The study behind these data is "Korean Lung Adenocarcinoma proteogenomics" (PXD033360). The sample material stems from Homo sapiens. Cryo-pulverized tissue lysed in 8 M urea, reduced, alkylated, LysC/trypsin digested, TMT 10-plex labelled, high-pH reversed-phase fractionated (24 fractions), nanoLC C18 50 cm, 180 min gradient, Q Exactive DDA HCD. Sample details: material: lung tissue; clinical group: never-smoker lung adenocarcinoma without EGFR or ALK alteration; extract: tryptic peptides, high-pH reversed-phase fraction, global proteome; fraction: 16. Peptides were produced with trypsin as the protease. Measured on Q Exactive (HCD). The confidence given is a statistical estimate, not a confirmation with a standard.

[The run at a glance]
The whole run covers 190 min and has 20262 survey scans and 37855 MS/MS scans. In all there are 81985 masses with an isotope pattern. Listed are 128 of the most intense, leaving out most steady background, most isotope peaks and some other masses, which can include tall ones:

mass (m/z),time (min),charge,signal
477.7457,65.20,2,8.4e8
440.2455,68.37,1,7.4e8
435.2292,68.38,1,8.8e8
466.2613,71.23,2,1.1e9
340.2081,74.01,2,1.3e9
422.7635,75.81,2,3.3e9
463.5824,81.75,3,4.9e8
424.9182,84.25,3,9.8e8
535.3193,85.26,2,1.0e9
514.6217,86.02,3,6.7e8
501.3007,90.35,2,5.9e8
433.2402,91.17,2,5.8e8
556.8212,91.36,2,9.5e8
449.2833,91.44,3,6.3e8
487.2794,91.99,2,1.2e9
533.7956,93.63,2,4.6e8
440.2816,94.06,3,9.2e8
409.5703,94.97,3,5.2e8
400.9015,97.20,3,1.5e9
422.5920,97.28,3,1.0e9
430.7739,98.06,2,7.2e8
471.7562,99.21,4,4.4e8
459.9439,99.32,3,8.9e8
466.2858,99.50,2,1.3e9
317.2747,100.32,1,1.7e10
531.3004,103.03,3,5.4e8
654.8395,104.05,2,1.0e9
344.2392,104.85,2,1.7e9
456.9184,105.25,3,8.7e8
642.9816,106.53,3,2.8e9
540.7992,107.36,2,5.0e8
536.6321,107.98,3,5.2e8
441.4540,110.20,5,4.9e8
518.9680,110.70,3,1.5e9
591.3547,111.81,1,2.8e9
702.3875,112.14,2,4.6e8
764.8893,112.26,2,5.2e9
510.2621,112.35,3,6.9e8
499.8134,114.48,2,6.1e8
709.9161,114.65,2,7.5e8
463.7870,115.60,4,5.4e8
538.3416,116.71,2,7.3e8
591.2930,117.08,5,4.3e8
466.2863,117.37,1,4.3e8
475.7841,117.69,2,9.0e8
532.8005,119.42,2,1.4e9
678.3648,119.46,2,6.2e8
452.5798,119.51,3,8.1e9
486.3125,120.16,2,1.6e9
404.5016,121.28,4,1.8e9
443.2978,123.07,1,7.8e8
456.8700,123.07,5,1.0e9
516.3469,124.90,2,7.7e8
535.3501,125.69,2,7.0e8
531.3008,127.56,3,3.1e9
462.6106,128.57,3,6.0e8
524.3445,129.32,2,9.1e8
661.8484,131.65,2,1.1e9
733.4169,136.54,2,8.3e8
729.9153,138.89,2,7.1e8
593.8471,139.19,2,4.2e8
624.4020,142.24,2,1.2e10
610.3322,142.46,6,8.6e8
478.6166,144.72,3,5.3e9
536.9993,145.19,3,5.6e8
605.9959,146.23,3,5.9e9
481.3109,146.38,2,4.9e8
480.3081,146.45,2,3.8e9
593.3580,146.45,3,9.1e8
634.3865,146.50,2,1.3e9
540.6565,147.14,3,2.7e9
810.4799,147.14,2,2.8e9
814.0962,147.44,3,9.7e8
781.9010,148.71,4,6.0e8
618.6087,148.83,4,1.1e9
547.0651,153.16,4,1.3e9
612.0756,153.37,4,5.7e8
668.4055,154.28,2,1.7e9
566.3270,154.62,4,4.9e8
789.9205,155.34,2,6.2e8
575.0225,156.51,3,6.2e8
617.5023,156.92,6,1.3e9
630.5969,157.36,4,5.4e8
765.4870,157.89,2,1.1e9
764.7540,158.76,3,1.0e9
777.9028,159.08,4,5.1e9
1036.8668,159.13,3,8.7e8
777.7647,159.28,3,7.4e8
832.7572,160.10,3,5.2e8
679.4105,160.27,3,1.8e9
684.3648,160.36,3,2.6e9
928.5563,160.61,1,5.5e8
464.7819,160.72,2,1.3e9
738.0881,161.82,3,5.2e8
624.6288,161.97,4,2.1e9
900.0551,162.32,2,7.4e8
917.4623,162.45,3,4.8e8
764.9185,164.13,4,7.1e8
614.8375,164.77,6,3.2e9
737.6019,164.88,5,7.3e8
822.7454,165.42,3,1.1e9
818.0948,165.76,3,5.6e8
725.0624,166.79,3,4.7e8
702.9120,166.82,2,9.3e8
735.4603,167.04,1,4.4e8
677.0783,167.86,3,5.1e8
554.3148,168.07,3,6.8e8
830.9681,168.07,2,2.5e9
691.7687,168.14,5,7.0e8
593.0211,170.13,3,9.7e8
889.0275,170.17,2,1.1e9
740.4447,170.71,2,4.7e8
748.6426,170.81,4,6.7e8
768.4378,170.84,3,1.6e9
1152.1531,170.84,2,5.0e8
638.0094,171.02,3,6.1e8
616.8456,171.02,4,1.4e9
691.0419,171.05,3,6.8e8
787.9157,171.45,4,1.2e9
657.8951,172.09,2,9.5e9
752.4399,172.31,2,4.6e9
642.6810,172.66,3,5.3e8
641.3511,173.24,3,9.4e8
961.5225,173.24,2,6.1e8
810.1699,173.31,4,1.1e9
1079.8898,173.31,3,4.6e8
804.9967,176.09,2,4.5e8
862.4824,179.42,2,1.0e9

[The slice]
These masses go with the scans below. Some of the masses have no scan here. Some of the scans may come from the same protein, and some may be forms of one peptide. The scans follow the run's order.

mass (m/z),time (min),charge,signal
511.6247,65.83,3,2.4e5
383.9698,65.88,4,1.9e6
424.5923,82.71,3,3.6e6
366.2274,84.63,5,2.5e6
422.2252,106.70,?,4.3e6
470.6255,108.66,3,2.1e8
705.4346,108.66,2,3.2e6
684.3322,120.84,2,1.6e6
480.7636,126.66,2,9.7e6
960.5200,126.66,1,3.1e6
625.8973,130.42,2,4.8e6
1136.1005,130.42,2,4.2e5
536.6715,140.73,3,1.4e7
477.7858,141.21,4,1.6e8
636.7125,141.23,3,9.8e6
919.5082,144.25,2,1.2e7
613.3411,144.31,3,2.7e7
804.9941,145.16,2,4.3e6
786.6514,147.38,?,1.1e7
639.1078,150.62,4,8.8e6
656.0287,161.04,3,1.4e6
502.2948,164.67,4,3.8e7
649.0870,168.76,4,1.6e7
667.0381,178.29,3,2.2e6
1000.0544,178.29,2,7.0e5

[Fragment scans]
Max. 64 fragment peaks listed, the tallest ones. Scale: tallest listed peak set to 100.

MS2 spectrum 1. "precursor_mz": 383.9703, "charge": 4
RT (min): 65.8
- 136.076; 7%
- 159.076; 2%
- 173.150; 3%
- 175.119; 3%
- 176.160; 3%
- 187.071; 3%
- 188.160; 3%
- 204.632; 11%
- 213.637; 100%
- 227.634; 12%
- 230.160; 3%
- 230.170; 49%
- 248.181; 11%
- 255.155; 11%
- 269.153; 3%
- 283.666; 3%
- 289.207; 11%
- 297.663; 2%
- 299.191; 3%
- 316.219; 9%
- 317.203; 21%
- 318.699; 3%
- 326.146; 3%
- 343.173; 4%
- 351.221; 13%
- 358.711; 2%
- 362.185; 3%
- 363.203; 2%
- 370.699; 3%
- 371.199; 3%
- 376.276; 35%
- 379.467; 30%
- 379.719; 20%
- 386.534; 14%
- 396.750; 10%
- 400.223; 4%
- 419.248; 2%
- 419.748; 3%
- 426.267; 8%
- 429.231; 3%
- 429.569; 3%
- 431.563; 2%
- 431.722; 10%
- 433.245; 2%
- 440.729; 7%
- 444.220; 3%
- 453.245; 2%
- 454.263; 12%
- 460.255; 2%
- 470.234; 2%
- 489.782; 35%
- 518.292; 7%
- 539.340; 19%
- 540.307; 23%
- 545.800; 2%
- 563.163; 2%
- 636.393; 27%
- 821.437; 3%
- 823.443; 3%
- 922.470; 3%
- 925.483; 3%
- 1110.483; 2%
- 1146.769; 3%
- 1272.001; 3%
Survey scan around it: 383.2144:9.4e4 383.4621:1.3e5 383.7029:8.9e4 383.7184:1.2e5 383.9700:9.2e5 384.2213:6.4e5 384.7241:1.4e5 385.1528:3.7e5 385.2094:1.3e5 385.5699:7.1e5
Peaks accounted for:
376.28  y1
539.34  y2
636.39  y3
318.70  y3^2
396.75  y4^2
489.78  y6^2
540.31  y7^2
317.20  b1
454.26  b2
227.63  b2^2
386.53  b8^3
269.15  b3-H2O^2
297.66  b4-H2O^2
362.19  b5-H2O^2
440.73  b6-NH3^2
289.21  a1
426.27  a2
379.47  p-H2O^4
159.08  internal TG
187.07  internal GE
343.17  internal GER
444.22  internal TGER
136.08  Imm-Y
230.17  whole tag
379.72  p-H2O^4 M+1
Putative IDs:
#1 (tmt)-SHTGERPYK(tmt) [99%]

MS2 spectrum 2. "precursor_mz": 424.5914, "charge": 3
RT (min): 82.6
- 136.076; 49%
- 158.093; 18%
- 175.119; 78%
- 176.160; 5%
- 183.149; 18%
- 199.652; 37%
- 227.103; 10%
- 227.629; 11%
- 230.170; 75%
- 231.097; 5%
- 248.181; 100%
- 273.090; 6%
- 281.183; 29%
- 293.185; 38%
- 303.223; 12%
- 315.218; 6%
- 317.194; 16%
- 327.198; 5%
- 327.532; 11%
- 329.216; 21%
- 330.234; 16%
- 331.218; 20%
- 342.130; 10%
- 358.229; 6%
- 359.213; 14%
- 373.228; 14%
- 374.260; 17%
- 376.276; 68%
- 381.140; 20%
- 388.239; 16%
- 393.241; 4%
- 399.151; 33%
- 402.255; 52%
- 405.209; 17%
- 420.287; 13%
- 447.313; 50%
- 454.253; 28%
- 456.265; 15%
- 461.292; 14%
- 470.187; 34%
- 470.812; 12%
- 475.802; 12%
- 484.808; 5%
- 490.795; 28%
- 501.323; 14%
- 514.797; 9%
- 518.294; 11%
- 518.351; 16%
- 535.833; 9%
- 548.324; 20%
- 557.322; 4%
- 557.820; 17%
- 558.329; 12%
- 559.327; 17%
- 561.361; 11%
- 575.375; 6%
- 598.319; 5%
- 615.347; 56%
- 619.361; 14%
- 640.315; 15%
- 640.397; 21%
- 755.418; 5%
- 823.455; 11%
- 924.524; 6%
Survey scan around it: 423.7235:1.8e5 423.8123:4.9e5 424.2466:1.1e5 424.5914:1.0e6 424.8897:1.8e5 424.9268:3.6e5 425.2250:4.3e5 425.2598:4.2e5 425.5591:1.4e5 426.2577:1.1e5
Peaks accounted for:
175.12  y1
405.21  y3
518.29  y4
615.35  y5
331.22  b1
402.26  b2
501.32  b3
329.22  b4^2
484.81  b7^2
158.09  y1-NH3
598.32  y5-NH3
924.52  y8-NH3
640.40  b4-NH3
475.80  b7-H2O^2
303.22  a1
374.26  a2
230.17  whole tag
Putative IDs:
#1 (tmt)-TAVRPITER [99%]

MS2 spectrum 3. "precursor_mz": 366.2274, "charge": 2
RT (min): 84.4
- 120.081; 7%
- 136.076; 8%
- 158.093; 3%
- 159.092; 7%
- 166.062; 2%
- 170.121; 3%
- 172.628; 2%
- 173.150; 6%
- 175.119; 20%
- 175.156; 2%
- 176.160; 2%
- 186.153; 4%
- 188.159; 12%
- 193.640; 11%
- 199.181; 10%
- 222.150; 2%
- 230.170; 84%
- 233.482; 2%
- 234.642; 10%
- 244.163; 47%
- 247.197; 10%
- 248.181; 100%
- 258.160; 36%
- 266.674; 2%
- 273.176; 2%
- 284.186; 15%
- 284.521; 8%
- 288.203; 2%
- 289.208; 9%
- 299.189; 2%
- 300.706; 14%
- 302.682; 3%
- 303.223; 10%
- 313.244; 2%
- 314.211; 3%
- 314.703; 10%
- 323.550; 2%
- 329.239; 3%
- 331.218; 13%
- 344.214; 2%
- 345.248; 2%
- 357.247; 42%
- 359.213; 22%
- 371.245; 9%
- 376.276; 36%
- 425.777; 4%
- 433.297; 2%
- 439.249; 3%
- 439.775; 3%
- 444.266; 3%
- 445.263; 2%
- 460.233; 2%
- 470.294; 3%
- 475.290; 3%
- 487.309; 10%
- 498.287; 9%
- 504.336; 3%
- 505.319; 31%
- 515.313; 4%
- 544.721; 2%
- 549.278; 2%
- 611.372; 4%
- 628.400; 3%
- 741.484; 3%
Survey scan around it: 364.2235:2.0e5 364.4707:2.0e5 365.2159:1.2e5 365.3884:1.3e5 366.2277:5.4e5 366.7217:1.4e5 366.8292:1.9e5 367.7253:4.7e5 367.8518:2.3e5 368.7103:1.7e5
Peaks accounted for: none
Putative IDs: unassigned

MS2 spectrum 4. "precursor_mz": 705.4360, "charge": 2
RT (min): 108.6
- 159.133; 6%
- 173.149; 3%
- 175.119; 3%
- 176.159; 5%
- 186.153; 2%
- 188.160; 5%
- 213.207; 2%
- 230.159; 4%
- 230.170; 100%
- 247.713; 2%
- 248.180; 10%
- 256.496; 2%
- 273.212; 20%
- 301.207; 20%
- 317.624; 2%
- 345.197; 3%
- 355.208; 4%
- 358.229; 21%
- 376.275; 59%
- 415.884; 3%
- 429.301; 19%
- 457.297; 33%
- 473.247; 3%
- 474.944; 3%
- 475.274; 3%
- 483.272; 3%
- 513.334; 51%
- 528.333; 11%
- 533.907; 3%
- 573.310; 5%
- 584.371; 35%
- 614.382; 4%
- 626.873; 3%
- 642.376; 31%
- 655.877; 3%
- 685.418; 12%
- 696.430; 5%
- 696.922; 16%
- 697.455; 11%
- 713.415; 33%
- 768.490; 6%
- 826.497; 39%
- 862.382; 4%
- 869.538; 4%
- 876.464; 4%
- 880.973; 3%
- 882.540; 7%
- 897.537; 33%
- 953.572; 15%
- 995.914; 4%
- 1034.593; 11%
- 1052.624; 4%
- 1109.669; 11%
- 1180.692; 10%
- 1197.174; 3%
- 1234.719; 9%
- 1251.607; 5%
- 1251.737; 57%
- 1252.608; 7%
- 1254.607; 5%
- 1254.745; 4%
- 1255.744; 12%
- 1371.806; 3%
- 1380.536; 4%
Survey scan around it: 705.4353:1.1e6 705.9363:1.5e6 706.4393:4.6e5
Peaks accounted for:
376.28  y1
513.33  y2
584.37  y3
697.46  y4
768.49  y5
882.54  y6
953.57  y7
1109.67  y9
301.21  b1
358.23  b2
457.30  b3
528.33  b4
642.38  b5
713.42  b6
826.50  b7
897.54  b8
1034.59  b9
273.21  a1
429.30  a3
614.38  a5
685.42  a6
869.54  a8
696.43  p-H2O^2
696.92  p-NH3^2
230.17  whole tag
Putative IDs:
#1 (tmt)-AGVANALAHK(tmt) [99%]

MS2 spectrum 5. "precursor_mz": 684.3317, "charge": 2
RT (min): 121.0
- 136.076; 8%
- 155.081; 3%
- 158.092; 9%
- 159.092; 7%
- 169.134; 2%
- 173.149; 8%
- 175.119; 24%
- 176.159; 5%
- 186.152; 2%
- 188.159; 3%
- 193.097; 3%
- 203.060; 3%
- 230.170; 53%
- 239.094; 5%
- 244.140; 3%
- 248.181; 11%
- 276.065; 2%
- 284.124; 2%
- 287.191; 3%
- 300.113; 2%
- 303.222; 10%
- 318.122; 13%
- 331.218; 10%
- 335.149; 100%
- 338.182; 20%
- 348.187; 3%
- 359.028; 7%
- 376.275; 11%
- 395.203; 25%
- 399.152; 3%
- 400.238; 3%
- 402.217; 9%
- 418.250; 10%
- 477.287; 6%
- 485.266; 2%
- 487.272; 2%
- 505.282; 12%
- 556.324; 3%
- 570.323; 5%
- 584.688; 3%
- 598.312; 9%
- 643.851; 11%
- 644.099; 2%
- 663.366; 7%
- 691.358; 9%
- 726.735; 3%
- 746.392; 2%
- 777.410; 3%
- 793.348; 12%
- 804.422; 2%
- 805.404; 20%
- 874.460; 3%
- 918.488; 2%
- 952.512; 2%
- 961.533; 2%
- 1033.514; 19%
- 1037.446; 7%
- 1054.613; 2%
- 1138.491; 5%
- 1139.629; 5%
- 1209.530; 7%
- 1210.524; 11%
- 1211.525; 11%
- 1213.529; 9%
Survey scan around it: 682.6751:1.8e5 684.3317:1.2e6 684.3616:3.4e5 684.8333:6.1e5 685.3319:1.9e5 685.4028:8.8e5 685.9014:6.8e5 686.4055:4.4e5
Peaks accounted for:
175.12  y1
335.15  y2
1037.45  y8
331.22  b1
418.25  b2
505.28  b3
691.36  b4
805.40  b5
918.49  b6
1033.51  b7
158.09  y1-NH3
318.12  y2-NH3
400.24  b2-H2O
487.27  b3-H2O
303.22  a1
477.29  a3
663.37  a4
777.41  a5
276.07  internal DC(cam)
159.09  Imm-W
230.17  whole tag
Putative IDs:
#1 (tmt)-TSSWNLDC(cam)R [99%]

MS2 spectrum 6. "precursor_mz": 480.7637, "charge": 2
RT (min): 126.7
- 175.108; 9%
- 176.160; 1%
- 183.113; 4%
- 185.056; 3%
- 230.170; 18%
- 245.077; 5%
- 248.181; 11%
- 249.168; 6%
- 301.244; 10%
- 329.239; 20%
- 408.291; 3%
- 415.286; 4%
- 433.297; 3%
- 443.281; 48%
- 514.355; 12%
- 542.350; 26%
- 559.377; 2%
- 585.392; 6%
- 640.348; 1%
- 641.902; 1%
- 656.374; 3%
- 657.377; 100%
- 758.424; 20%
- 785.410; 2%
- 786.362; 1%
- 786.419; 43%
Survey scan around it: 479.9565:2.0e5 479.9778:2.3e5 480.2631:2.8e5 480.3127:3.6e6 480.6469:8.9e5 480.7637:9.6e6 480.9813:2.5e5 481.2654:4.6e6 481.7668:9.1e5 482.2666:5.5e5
Peaks accounted for:
175.11  y2
329.24  b1
443.28  b2
542.35  b3
657.38  b4
786.42  b5
640.35  b4-NH3
301.24  a1
415.29  a2
514.36  a3
758.42  a5
245.08  internal DE
230.17  whole tag
Putative IDs:
#1 (tmt)-VNVDEVG [95%]

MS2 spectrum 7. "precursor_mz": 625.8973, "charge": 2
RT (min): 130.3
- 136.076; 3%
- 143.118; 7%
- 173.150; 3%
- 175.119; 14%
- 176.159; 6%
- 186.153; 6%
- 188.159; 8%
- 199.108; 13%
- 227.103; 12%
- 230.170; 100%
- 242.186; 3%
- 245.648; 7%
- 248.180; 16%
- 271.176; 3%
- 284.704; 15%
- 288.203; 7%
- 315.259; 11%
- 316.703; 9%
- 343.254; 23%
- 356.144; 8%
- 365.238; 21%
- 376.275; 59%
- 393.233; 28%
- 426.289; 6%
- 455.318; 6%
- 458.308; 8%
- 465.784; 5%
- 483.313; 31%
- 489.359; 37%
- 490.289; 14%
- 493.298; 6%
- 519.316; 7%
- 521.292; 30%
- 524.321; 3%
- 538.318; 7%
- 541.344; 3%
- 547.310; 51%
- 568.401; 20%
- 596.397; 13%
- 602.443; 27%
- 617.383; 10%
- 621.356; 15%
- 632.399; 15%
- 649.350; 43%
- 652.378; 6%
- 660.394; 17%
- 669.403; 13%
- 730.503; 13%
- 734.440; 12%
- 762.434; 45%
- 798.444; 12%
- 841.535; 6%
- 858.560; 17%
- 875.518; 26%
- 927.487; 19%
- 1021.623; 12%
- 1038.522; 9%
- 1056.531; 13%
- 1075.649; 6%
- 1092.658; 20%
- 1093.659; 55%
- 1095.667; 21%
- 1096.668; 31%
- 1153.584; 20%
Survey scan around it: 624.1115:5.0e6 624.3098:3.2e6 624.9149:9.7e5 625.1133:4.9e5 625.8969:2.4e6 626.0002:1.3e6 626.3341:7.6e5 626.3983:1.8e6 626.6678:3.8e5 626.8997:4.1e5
Peaks accounted for:
376.28  y1
489.36  y2
602.44  y3
730.50  y4
521.29  b3
649.35  b4
762.43  b5
875.52  b6
493.30  a3
621.36  a4
734.44  a5
617.38  p-NH3^2
230.17  whole tag
Putative IDs:
#1 (tmt)-FGSQLIK(tmt) [75%]

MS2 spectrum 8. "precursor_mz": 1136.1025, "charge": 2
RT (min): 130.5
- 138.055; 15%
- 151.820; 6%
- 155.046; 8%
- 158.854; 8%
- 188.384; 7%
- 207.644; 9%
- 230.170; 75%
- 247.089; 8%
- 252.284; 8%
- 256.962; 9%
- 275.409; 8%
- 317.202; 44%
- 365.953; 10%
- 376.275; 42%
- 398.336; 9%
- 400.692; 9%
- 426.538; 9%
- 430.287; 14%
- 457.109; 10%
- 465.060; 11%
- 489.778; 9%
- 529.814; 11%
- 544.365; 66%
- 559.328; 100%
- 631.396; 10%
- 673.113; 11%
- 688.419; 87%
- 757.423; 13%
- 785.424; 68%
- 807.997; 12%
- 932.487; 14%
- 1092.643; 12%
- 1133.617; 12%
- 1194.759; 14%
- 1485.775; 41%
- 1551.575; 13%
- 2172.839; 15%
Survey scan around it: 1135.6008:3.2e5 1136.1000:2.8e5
Peaks accounted for:
376.28  y1
544.37  y3
631.40  y4
688.42  y5
932.49  y7
1485.78  y12
317.20  b1
430.29  b2
559.33  b3
785.42  b5
757.42  a5
230.17  whole tag
Putative IDs:
#1 (tmt)-SLEPEPQQSLEDGSPAK(tmt) via the M+1 peak [99%]

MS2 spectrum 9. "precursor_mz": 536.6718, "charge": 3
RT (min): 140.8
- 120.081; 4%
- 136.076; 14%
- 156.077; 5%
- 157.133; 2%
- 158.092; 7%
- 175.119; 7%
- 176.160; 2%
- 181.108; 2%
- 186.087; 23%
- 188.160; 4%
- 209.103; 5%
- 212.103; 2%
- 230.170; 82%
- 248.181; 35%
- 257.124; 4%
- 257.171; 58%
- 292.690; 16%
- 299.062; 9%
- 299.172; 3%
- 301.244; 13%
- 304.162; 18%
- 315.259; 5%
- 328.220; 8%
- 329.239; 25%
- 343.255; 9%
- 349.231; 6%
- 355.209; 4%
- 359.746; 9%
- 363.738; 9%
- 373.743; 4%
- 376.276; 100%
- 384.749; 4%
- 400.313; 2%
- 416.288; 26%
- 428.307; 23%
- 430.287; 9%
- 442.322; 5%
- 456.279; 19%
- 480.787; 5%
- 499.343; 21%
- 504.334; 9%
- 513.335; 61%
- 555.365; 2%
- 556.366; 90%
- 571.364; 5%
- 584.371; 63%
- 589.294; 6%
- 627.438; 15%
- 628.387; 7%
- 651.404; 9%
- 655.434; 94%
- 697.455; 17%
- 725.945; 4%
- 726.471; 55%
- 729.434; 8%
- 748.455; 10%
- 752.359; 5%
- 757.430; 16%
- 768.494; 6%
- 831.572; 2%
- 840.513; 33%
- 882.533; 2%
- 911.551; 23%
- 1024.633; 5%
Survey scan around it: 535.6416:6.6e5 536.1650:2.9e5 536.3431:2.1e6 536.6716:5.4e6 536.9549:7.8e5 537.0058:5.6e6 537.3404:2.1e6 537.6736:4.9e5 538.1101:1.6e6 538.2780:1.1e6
Relative to scan 4, the neutral mass is about 198.14 Da heavier. Shared peaks include scan 4's y1, y2, y3, y4, y5 and y6. Moved by the same mass: that scan's b1 to 499.34 (b3 here), b2 to 556.37 (b4 here), b3 to 655.43 (b5 here), b4 to 726.47 (b6 here), b5 to 840.51 (b7 here).
Peaks accounted for:
376.28  y1
513.34  y2
257.17  y2^2
584.37  y3
292.69  y3^2
697.46  y4
349.23  y4^2
768.49  y5
384.75  y5^2
882.53  y6
329.24  b1
428.31  b2
499.34  b3
556.37  b4
655.43  b5
726.47  b6
840.51  b7
911.55  b8
1024.63  b9
301.24  a1
400.31  a2
627.44  a5
158.09  internal AN-CO
181.11  internal AH-CO
186.09  internal AN
209.10  internal AH
257.12  internal ANA
299.17  internal NAL
230.17  whole tag
Putative IDs:
#1 (tmt)-VVAGVANALAHK(tmt) [99%]

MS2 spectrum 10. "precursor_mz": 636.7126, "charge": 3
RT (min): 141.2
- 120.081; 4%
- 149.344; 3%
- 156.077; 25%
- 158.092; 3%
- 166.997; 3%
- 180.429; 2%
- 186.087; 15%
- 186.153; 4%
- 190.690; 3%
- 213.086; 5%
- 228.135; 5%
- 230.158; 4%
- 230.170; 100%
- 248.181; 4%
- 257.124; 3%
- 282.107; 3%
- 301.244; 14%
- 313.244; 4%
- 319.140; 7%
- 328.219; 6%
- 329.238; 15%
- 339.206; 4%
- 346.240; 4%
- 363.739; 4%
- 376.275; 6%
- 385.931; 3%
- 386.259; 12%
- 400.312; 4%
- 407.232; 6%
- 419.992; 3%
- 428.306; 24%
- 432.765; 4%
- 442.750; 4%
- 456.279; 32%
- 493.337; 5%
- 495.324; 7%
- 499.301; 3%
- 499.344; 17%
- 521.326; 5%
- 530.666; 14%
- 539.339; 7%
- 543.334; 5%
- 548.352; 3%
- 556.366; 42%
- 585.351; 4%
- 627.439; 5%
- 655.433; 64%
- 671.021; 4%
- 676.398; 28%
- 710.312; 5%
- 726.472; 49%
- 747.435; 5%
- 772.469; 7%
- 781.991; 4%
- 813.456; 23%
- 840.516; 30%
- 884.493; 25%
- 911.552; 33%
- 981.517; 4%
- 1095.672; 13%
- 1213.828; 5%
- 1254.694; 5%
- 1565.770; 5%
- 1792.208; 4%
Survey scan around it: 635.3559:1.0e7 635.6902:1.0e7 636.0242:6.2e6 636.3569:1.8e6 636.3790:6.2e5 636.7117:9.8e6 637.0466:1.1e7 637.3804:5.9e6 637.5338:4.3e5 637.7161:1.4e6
Relative to scan 9, the neutral mass is about 300.12 Da heavier. Shared peaks include scan 9's b1, b2, b3, b4, b5, b6, b7 and b8. Shifted by that mass, divided by the ion's charge: that scan's y1 to 676.40 (y3 here), y2 to 813.46 (y4 here), y2^2 to 407.23 (y4^2 here), y3 to 884.49 (y5 here), y3^2 to 442.75 (y5^2 here).
Peaks accounted for:
156.08  y1
319.14  y2
676.40  y3
813.46  y4
407.23  y4^2
884.49  y5
442.75  y5^2
329.24  b1
428.31  b2
499.34  b3
556.37  b4
655.43  b5
726.47  b6
840.52  b7
911.55  b8
1095.67  b10
301.24  a1
400.31  a2
627.44  a5
158.09  internal AN-CO
186.09  internal AN
228.14  internal VAG
257.12  internal ANA
493.34  internal K(tmt)Y-CO
495.32  internal HK(tmt)
521.33  internal K(tmt)Y
230.17  whole tag
Putative IDs:
#1 (tmt)-VVAGVANALAHK(tmt)YH [99%]

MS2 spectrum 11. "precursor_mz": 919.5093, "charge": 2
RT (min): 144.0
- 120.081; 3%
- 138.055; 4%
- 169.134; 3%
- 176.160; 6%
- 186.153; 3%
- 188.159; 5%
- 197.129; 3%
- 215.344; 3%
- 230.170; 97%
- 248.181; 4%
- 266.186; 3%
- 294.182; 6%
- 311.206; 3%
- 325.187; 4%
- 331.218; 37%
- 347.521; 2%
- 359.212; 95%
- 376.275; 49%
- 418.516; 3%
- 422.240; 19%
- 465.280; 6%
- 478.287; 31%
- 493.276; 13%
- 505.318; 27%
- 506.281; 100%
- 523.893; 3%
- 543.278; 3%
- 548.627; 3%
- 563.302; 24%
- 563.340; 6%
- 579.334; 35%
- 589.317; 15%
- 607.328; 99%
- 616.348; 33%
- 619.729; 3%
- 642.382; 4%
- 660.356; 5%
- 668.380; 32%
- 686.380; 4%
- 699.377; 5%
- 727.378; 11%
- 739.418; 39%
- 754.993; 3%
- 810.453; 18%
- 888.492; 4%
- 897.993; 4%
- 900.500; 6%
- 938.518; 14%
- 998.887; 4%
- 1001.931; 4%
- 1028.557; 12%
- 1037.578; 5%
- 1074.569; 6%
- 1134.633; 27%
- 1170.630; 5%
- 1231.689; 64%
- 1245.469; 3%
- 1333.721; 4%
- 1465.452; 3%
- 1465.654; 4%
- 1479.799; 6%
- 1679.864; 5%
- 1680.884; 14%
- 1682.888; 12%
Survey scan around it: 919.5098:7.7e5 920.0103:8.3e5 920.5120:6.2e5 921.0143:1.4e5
Peaks accounted for:
376.28  y1
505.32  y2
668.38  y3
739.42  y4
810.45  y5
938.52  y6
1037.58  y7
1134.63  y8
1231.69  y9
616.35  y9^2
1479.80  y11
359.21  b1
506.28  b2
607.33  b3
900.50  b6
1028.56  b7
1170.63  b9
589.32  b3-H2O
331.22  a1
478.29  a2
579.33  a3
169.13  internal PV-CO
197.13  internal PV
294.18  internal PPV
325.19  internal PVQ
422.24  internal PPVQ
493.28  internal PPVQA
120.08  Imm-F
230.17  whole tag
Putative IDs:
#1 (tmt)-EFTPPVQAAYQ(deam)K(tmt) [99%]

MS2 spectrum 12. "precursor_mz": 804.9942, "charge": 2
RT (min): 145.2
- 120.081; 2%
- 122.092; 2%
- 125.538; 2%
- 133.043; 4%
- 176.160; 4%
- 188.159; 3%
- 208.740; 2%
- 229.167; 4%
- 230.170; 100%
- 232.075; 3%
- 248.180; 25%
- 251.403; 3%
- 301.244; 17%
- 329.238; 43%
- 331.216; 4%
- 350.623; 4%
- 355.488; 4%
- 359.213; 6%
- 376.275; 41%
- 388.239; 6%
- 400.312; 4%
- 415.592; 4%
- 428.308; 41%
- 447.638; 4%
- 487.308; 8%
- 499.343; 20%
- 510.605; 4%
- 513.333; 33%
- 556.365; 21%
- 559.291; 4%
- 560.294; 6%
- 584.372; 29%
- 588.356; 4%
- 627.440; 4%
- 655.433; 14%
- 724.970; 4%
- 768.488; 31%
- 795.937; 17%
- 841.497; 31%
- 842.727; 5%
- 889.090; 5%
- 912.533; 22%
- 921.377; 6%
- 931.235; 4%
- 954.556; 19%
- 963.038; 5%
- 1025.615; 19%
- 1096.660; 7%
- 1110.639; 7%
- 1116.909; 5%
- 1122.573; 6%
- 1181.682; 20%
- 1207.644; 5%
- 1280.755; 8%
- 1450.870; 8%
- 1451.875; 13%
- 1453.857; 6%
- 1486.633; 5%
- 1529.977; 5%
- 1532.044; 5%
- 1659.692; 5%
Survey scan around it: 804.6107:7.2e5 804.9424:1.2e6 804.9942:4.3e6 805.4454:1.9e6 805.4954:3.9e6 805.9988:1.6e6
Compared with scan 9, this peptide measures about 0.98 Da heavier. Shared peaks include scan 9's b2, b3, b4, b5, y1, y2, y3 and y5. Shifted by that mass: scan 9's b7 to 841.50, b8 to 912.53, b9 to 1025.62.
Peaks accounted for:
376.28  y1
513.33  y2
584.37  y3
768.49  y5
954.56  y7
1110.64  y9
1181.68  y10
1280.76  y11
329.24  b1
428.31  b2
499.34  b3
556.37  b4
655.43  b5
841.50  b7
912.53  b8
1025.62  b9
1096.66  b10
301.24  a1
400.31  a2
627.44  a5
230.17  whole tag
Putative IDs:
#1 (tmt)-VVAGVAN(deam)ALAHK(tmt) [99%]

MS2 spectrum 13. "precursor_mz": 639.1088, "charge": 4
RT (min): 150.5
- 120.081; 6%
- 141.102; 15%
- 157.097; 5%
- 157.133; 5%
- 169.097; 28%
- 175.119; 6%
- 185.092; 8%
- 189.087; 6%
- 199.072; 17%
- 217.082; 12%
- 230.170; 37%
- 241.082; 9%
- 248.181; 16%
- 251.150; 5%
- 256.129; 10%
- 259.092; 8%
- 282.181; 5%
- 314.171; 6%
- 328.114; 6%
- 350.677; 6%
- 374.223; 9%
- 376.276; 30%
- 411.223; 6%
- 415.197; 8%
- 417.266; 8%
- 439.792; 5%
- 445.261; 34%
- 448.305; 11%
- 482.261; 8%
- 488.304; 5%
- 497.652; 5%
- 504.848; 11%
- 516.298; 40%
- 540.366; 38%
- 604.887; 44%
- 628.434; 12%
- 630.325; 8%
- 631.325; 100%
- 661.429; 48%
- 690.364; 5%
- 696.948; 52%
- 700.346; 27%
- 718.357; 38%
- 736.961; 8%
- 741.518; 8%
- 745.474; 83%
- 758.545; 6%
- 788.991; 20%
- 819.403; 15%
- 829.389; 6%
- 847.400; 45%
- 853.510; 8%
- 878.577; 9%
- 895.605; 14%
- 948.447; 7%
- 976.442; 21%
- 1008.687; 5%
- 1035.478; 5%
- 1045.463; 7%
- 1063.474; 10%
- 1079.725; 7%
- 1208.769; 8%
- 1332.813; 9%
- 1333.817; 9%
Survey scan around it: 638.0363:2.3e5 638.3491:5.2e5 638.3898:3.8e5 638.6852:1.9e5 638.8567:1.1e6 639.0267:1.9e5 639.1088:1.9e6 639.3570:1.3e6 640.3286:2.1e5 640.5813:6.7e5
Peaks accounted for:
376.28  y1
758.55  y4
895.61  y5
448.31  y5^2
1008.69  y6
504.85  y6^2
1079.73  y7
540.37  y7^2
1208.77  y8
604.89  y8^2
661.43  y9^2
696.95  y10^2
745.47  y11^2
788.99  y12^2
853.51  y13^2
374.22  b2
445.26  b3
516.30  b4
631.33  b5
718.36  b6
847.40  b7
976.44  b8
1063.47  b9
628.43  y3-NH3
741.52  y4-NH3
878.58  y5-NH3
439.79  y5-NH3^2
736.96  y11-NH3^2
700.35  b6-H2O
829.39  b7-H2O
1045.46  b9-H2O
417.27  a3
488.30  a4
690.36  a6
819.40  a7
948.45  a8
1035.48  a9
141.10  internal PA-CO
157.10  internal SP-CO
169.10  internal PA
185.09  internal SP
189.09  internal SE-CO
199.07  internal SE-H2O
217.08  internal SE
241.08  internal EE-H2O
251.15  internal IH
256.13  internal SPA
259.09  internal EE
282.18  internal PAI
314.17  internal AIE
411.22  internal PAIE
482.26  internal PAIEA
230.17  whole tag
Putative IDs:
#1 (tmt)-GSAADSEESPAIEAIHLLRK(tmt) via the M+1 peak [99%]

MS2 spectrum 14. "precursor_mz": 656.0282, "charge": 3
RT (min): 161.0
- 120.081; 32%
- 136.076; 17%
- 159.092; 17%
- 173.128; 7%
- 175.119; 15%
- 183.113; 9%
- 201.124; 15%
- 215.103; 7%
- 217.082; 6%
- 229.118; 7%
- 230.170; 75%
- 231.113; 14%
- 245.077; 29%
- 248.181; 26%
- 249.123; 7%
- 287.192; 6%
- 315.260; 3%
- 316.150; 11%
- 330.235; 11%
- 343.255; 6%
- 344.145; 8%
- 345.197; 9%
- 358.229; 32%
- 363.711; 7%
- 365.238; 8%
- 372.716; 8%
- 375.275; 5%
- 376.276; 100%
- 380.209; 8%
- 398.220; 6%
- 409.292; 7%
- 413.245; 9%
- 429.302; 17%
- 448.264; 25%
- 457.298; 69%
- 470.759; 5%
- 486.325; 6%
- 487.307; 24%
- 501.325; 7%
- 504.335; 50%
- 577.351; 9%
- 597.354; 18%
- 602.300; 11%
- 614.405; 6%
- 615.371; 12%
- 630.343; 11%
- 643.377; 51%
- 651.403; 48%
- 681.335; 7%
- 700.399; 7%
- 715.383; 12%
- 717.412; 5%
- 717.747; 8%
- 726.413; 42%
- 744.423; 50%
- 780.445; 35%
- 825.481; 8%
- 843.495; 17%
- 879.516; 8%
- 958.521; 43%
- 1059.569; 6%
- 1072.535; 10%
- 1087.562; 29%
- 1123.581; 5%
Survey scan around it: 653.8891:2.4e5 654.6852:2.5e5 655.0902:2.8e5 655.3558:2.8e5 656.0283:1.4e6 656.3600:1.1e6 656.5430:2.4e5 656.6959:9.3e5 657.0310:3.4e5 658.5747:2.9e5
Peaks accounted for:
376.28  y1
504.34  y2
651.40  y3
780.45  y4
879.52  y5
1123.58  y7
287.19  b1
358.23  b2
457.30  b3
643.38  b4
744.42  b5
843.50  b6
958.52  b7
1087.56  b8
486.33  y2-H2O
487.31  y2-NH3
726.41  b5-H2O
825.48  b6-H2O
330.24  a2
429.30  a3
1059.57  a8
173.13  internal TV-CO
183.11  internal TV-H2O
201.12  internal TV
215.10  internal VD
217.08  internal DE-CO
229.12  internal EV
245.08  internal DE
316.15  internal TVD
344.15  internal VDE
120.08  Imm-F
159.09  Imm-W
230.17  whole tag
Putative IDs:
#1 (tmt)-GAVWTVDEVEFQK(tmt) [99%]

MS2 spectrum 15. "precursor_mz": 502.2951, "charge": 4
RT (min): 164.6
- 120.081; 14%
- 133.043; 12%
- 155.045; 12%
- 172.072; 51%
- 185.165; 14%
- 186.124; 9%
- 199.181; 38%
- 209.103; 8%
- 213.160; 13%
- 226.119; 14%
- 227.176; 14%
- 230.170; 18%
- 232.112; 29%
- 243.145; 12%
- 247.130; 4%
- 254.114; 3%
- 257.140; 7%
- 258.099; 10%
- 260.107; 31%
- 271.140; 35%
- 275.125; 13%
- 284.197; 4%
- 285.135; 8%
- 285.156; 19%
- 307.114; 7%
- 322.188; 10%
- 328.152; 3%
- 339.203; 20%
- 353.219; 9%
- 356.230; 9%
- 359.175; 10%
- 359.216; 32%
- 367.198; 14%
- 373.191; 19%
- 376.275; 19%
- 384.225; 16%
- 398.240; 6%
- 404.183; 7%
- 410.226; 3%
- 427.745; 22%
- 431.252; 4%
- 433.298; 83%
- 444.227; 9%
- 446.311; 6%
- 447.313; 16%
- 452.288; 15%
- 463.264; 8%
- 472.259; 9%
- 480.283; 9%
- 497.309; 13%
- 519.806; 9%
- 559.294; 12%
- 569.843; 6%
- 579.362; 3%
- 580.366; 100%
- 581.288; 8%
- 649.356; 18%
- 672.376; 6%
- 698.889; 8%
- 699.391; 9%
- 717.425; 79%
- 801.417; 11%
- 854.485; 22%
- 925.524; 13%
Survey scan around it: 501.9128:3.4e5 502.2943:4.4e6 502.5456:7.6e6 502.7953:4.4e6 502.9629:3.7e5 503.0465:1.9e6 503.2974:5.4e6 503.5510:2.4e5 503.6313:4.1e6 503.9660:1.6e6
Peaks accounted for:
376.28  y1
433.30  y2
580.37  y3
717.43  y4
359.22  y4^2
854.49  y5
427.75  y5^2
925.52  y6
463.26  y6^2
519.81  y7^2
649.36  y9^2
698.89  y10^2
227.18  b2
284.20  b3
398.24  b4
497.31  b5
480.28  b5-NH3
199.18  a2
172.07  internal GN
185.17  internal VL-CO
209.10  internal AH
213.16  internal VL
232.11  internal VC(cam)-CO
247.13  internal HH-CO
257.14  internal HF-CO
260.11  internal VC(cam)
271.14  internal GNV
275.13  internal HH
285.14  internal HF
285.16  internal LGN
322.19  internal LAH
359.18  internal VC(cam)V
373.19  internal LVC(cam)
384.23  internal LGNV
444.23  internal C(cam)VLA
472.26  internal VLVC(cam)
120.08  Imm-F
133.04  Imm-C(cam)
230.17  whole tag
699.39  y10^2 M+1
Putative IDs:
#1 LLGNVLVC(cam)VLAHHFGK(tmt) [99%]

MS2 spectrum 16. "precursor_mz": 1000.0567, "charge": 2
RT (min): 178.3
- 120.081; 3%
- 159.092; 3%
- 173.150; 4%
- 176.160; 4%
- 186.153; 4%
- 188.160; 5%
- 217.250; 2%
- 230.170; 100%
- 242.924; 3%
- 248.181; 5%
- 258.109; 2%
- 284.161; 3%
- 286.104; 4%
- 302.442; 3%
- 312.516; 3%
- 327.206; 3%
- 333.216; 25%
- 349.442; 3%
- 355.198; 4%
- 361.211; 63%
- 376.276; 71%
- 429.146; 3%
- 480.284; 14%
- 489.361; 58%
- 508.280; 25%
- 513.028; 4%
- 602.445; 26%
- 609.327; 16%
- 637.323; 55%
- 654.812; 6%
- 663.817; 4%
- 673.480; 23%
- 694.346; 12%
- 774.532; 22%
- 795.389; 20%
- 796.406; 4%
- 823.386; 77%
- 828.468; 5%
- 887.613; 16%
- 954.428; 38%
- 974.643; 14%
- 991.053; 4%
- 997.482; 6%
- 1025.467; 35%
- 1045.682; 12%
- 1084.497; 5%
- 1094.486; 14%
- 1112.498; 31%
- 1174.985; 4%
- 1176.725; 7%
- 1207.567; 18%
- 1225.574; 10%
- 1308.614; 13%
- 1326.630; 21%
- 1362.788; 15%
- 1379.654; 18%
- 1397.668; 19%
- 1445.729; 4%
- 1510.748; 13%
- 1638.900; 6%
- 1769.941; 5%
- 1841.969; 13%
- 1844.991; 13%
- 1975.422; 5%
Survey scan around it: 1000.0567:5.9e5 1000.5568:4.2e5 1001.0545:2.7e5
Peaks accounted for:
376.28  y1
489.36  y2
602.45  y3
673.48  y4
774.53  y5
887.61  y6
974.64  y7
1045.68  y8
1176.73  y9
1362.79  y11
1638.90  y13
361.21  b1
508.28  b2
637.32  b3
694.35  b4
823.39  b5
954.43  b6
1025.47  b7
1112.50  b8
1225.57  b9
1326.63  b10
1397.67  b11
1510.75  b12
1094.49  b8-H2O
1207.57  b9-H2O
1308.61  b10-H2O
1379.65  b11-H2O
333.22  a1
480.28  a2
609.33  a3
795.39  a5
1084.50  a8
991.05  p-H2O^2
120.08  Imm-F
230.17  whole tag
Putative IDs:
#1 (tmt)-MFEGEMASLTAILK(tmt) [99%]

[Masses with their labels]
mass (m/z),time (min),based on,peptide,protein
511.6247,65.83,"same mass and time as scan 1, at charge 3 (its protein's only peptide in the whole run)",(tmt)-SHTGERPYK(tmt),BCL11A (or a close relative) (rests on one peptide)
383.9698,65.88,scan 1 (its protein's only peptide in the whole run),(tmt)-SHTGERPYK(tmt),BCL11A (or a close relative) (rests on one peptide)
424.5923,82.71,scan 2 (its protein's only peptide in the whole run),(tmt)-TAVRPITER,FEZ2 (rests on one peptide)
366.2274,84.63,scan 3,unassigned,-
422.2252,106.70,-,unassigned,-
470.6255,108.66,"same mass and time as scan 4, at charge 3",(tmt)-AGVANALAHK(tmt),HBB (or a close relative)
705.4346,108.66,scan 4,(tmt)-AGVANALAHK(tmt),HBB (or a close relative)
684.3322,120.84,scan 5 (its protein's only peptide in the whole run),(tmt)-TSSWNLDC(cam)R,PARP14 (rests on one peptide)
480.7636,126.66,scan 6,(tmt)-VNVDEVG,HBB (or a close relative)
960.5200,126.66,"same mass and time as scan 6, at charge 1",(tmt)-VNVDEVG,HBB (or a close relative)
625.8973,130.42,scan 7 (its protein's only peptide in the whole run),(tmt)-FGSQLIK(tmt) (uncertain),"AASDH, if the peptide is right (rests on one peptide)"
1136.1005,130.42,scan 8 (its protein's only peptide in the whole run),(tmt)-SLEPEPQQSLEDGSPAK(tmt) via the M+1 peak,HID1 (rests on one peptide)
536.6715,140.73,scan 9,(tmt)-VVAGVANALAHK(tmt),HBB (or a close relative)
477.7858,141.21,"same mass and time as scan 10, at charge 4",(tmt)-VVAGVANALAHK(tmt)YH,HBB (or a close relative)
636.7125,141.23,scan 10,(tmt)-VVAGVANALAHK(tmt)YH,HBB (or a close relative)
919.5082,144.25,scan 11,(tmt)-EFTPPVQAAYQ(deam)K(tmt),HBB (or a close relative)
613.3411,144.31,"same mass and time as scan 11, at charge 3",(tmt)-EFTPPVQAAYQ(deam)K(tmt),HBB (or a close relative)
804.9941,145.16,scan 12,(tmt)-VVAGVAN(deam)ALAHK(tmt),HBB (or a close relative)
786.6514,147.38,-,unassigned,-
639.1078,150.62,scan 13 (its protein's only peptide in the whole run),(tmt)-GSAADSEESPAIEAIHLLRK(tmt) via the M+1 peak,ALAD (rests on one peptide)
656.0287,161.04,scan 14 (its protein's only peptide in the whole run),(tmt)-GAVWTVDEVEFQK(tmt),FOXP1 (rests on one peptide)
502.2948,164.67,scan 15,LLGNVLVC(cam)VLAHHFGK(tmt),HBB (or a close relative)
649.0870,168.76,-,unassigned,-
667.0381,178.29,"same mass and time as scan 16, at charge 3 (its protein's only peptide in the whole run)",(tmt)-MFEGEMASLTAILK(tmt),FN3KRP (rests on one peptide)
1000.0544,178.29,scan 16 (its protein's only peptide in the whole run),(tmt)-MFEGEMASLTAILK(tmt),FN3KRP (rests on one peptide)

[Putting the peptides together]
- Scans 4, 6, 9, 10, 11, 12 and 15: 6 peptides of Hemoglobin subunit beta (HBB, P68871). These scans cover residues 19-25 and 106-147 of its 147 residues. 3 of the peptides could also come from a close relative.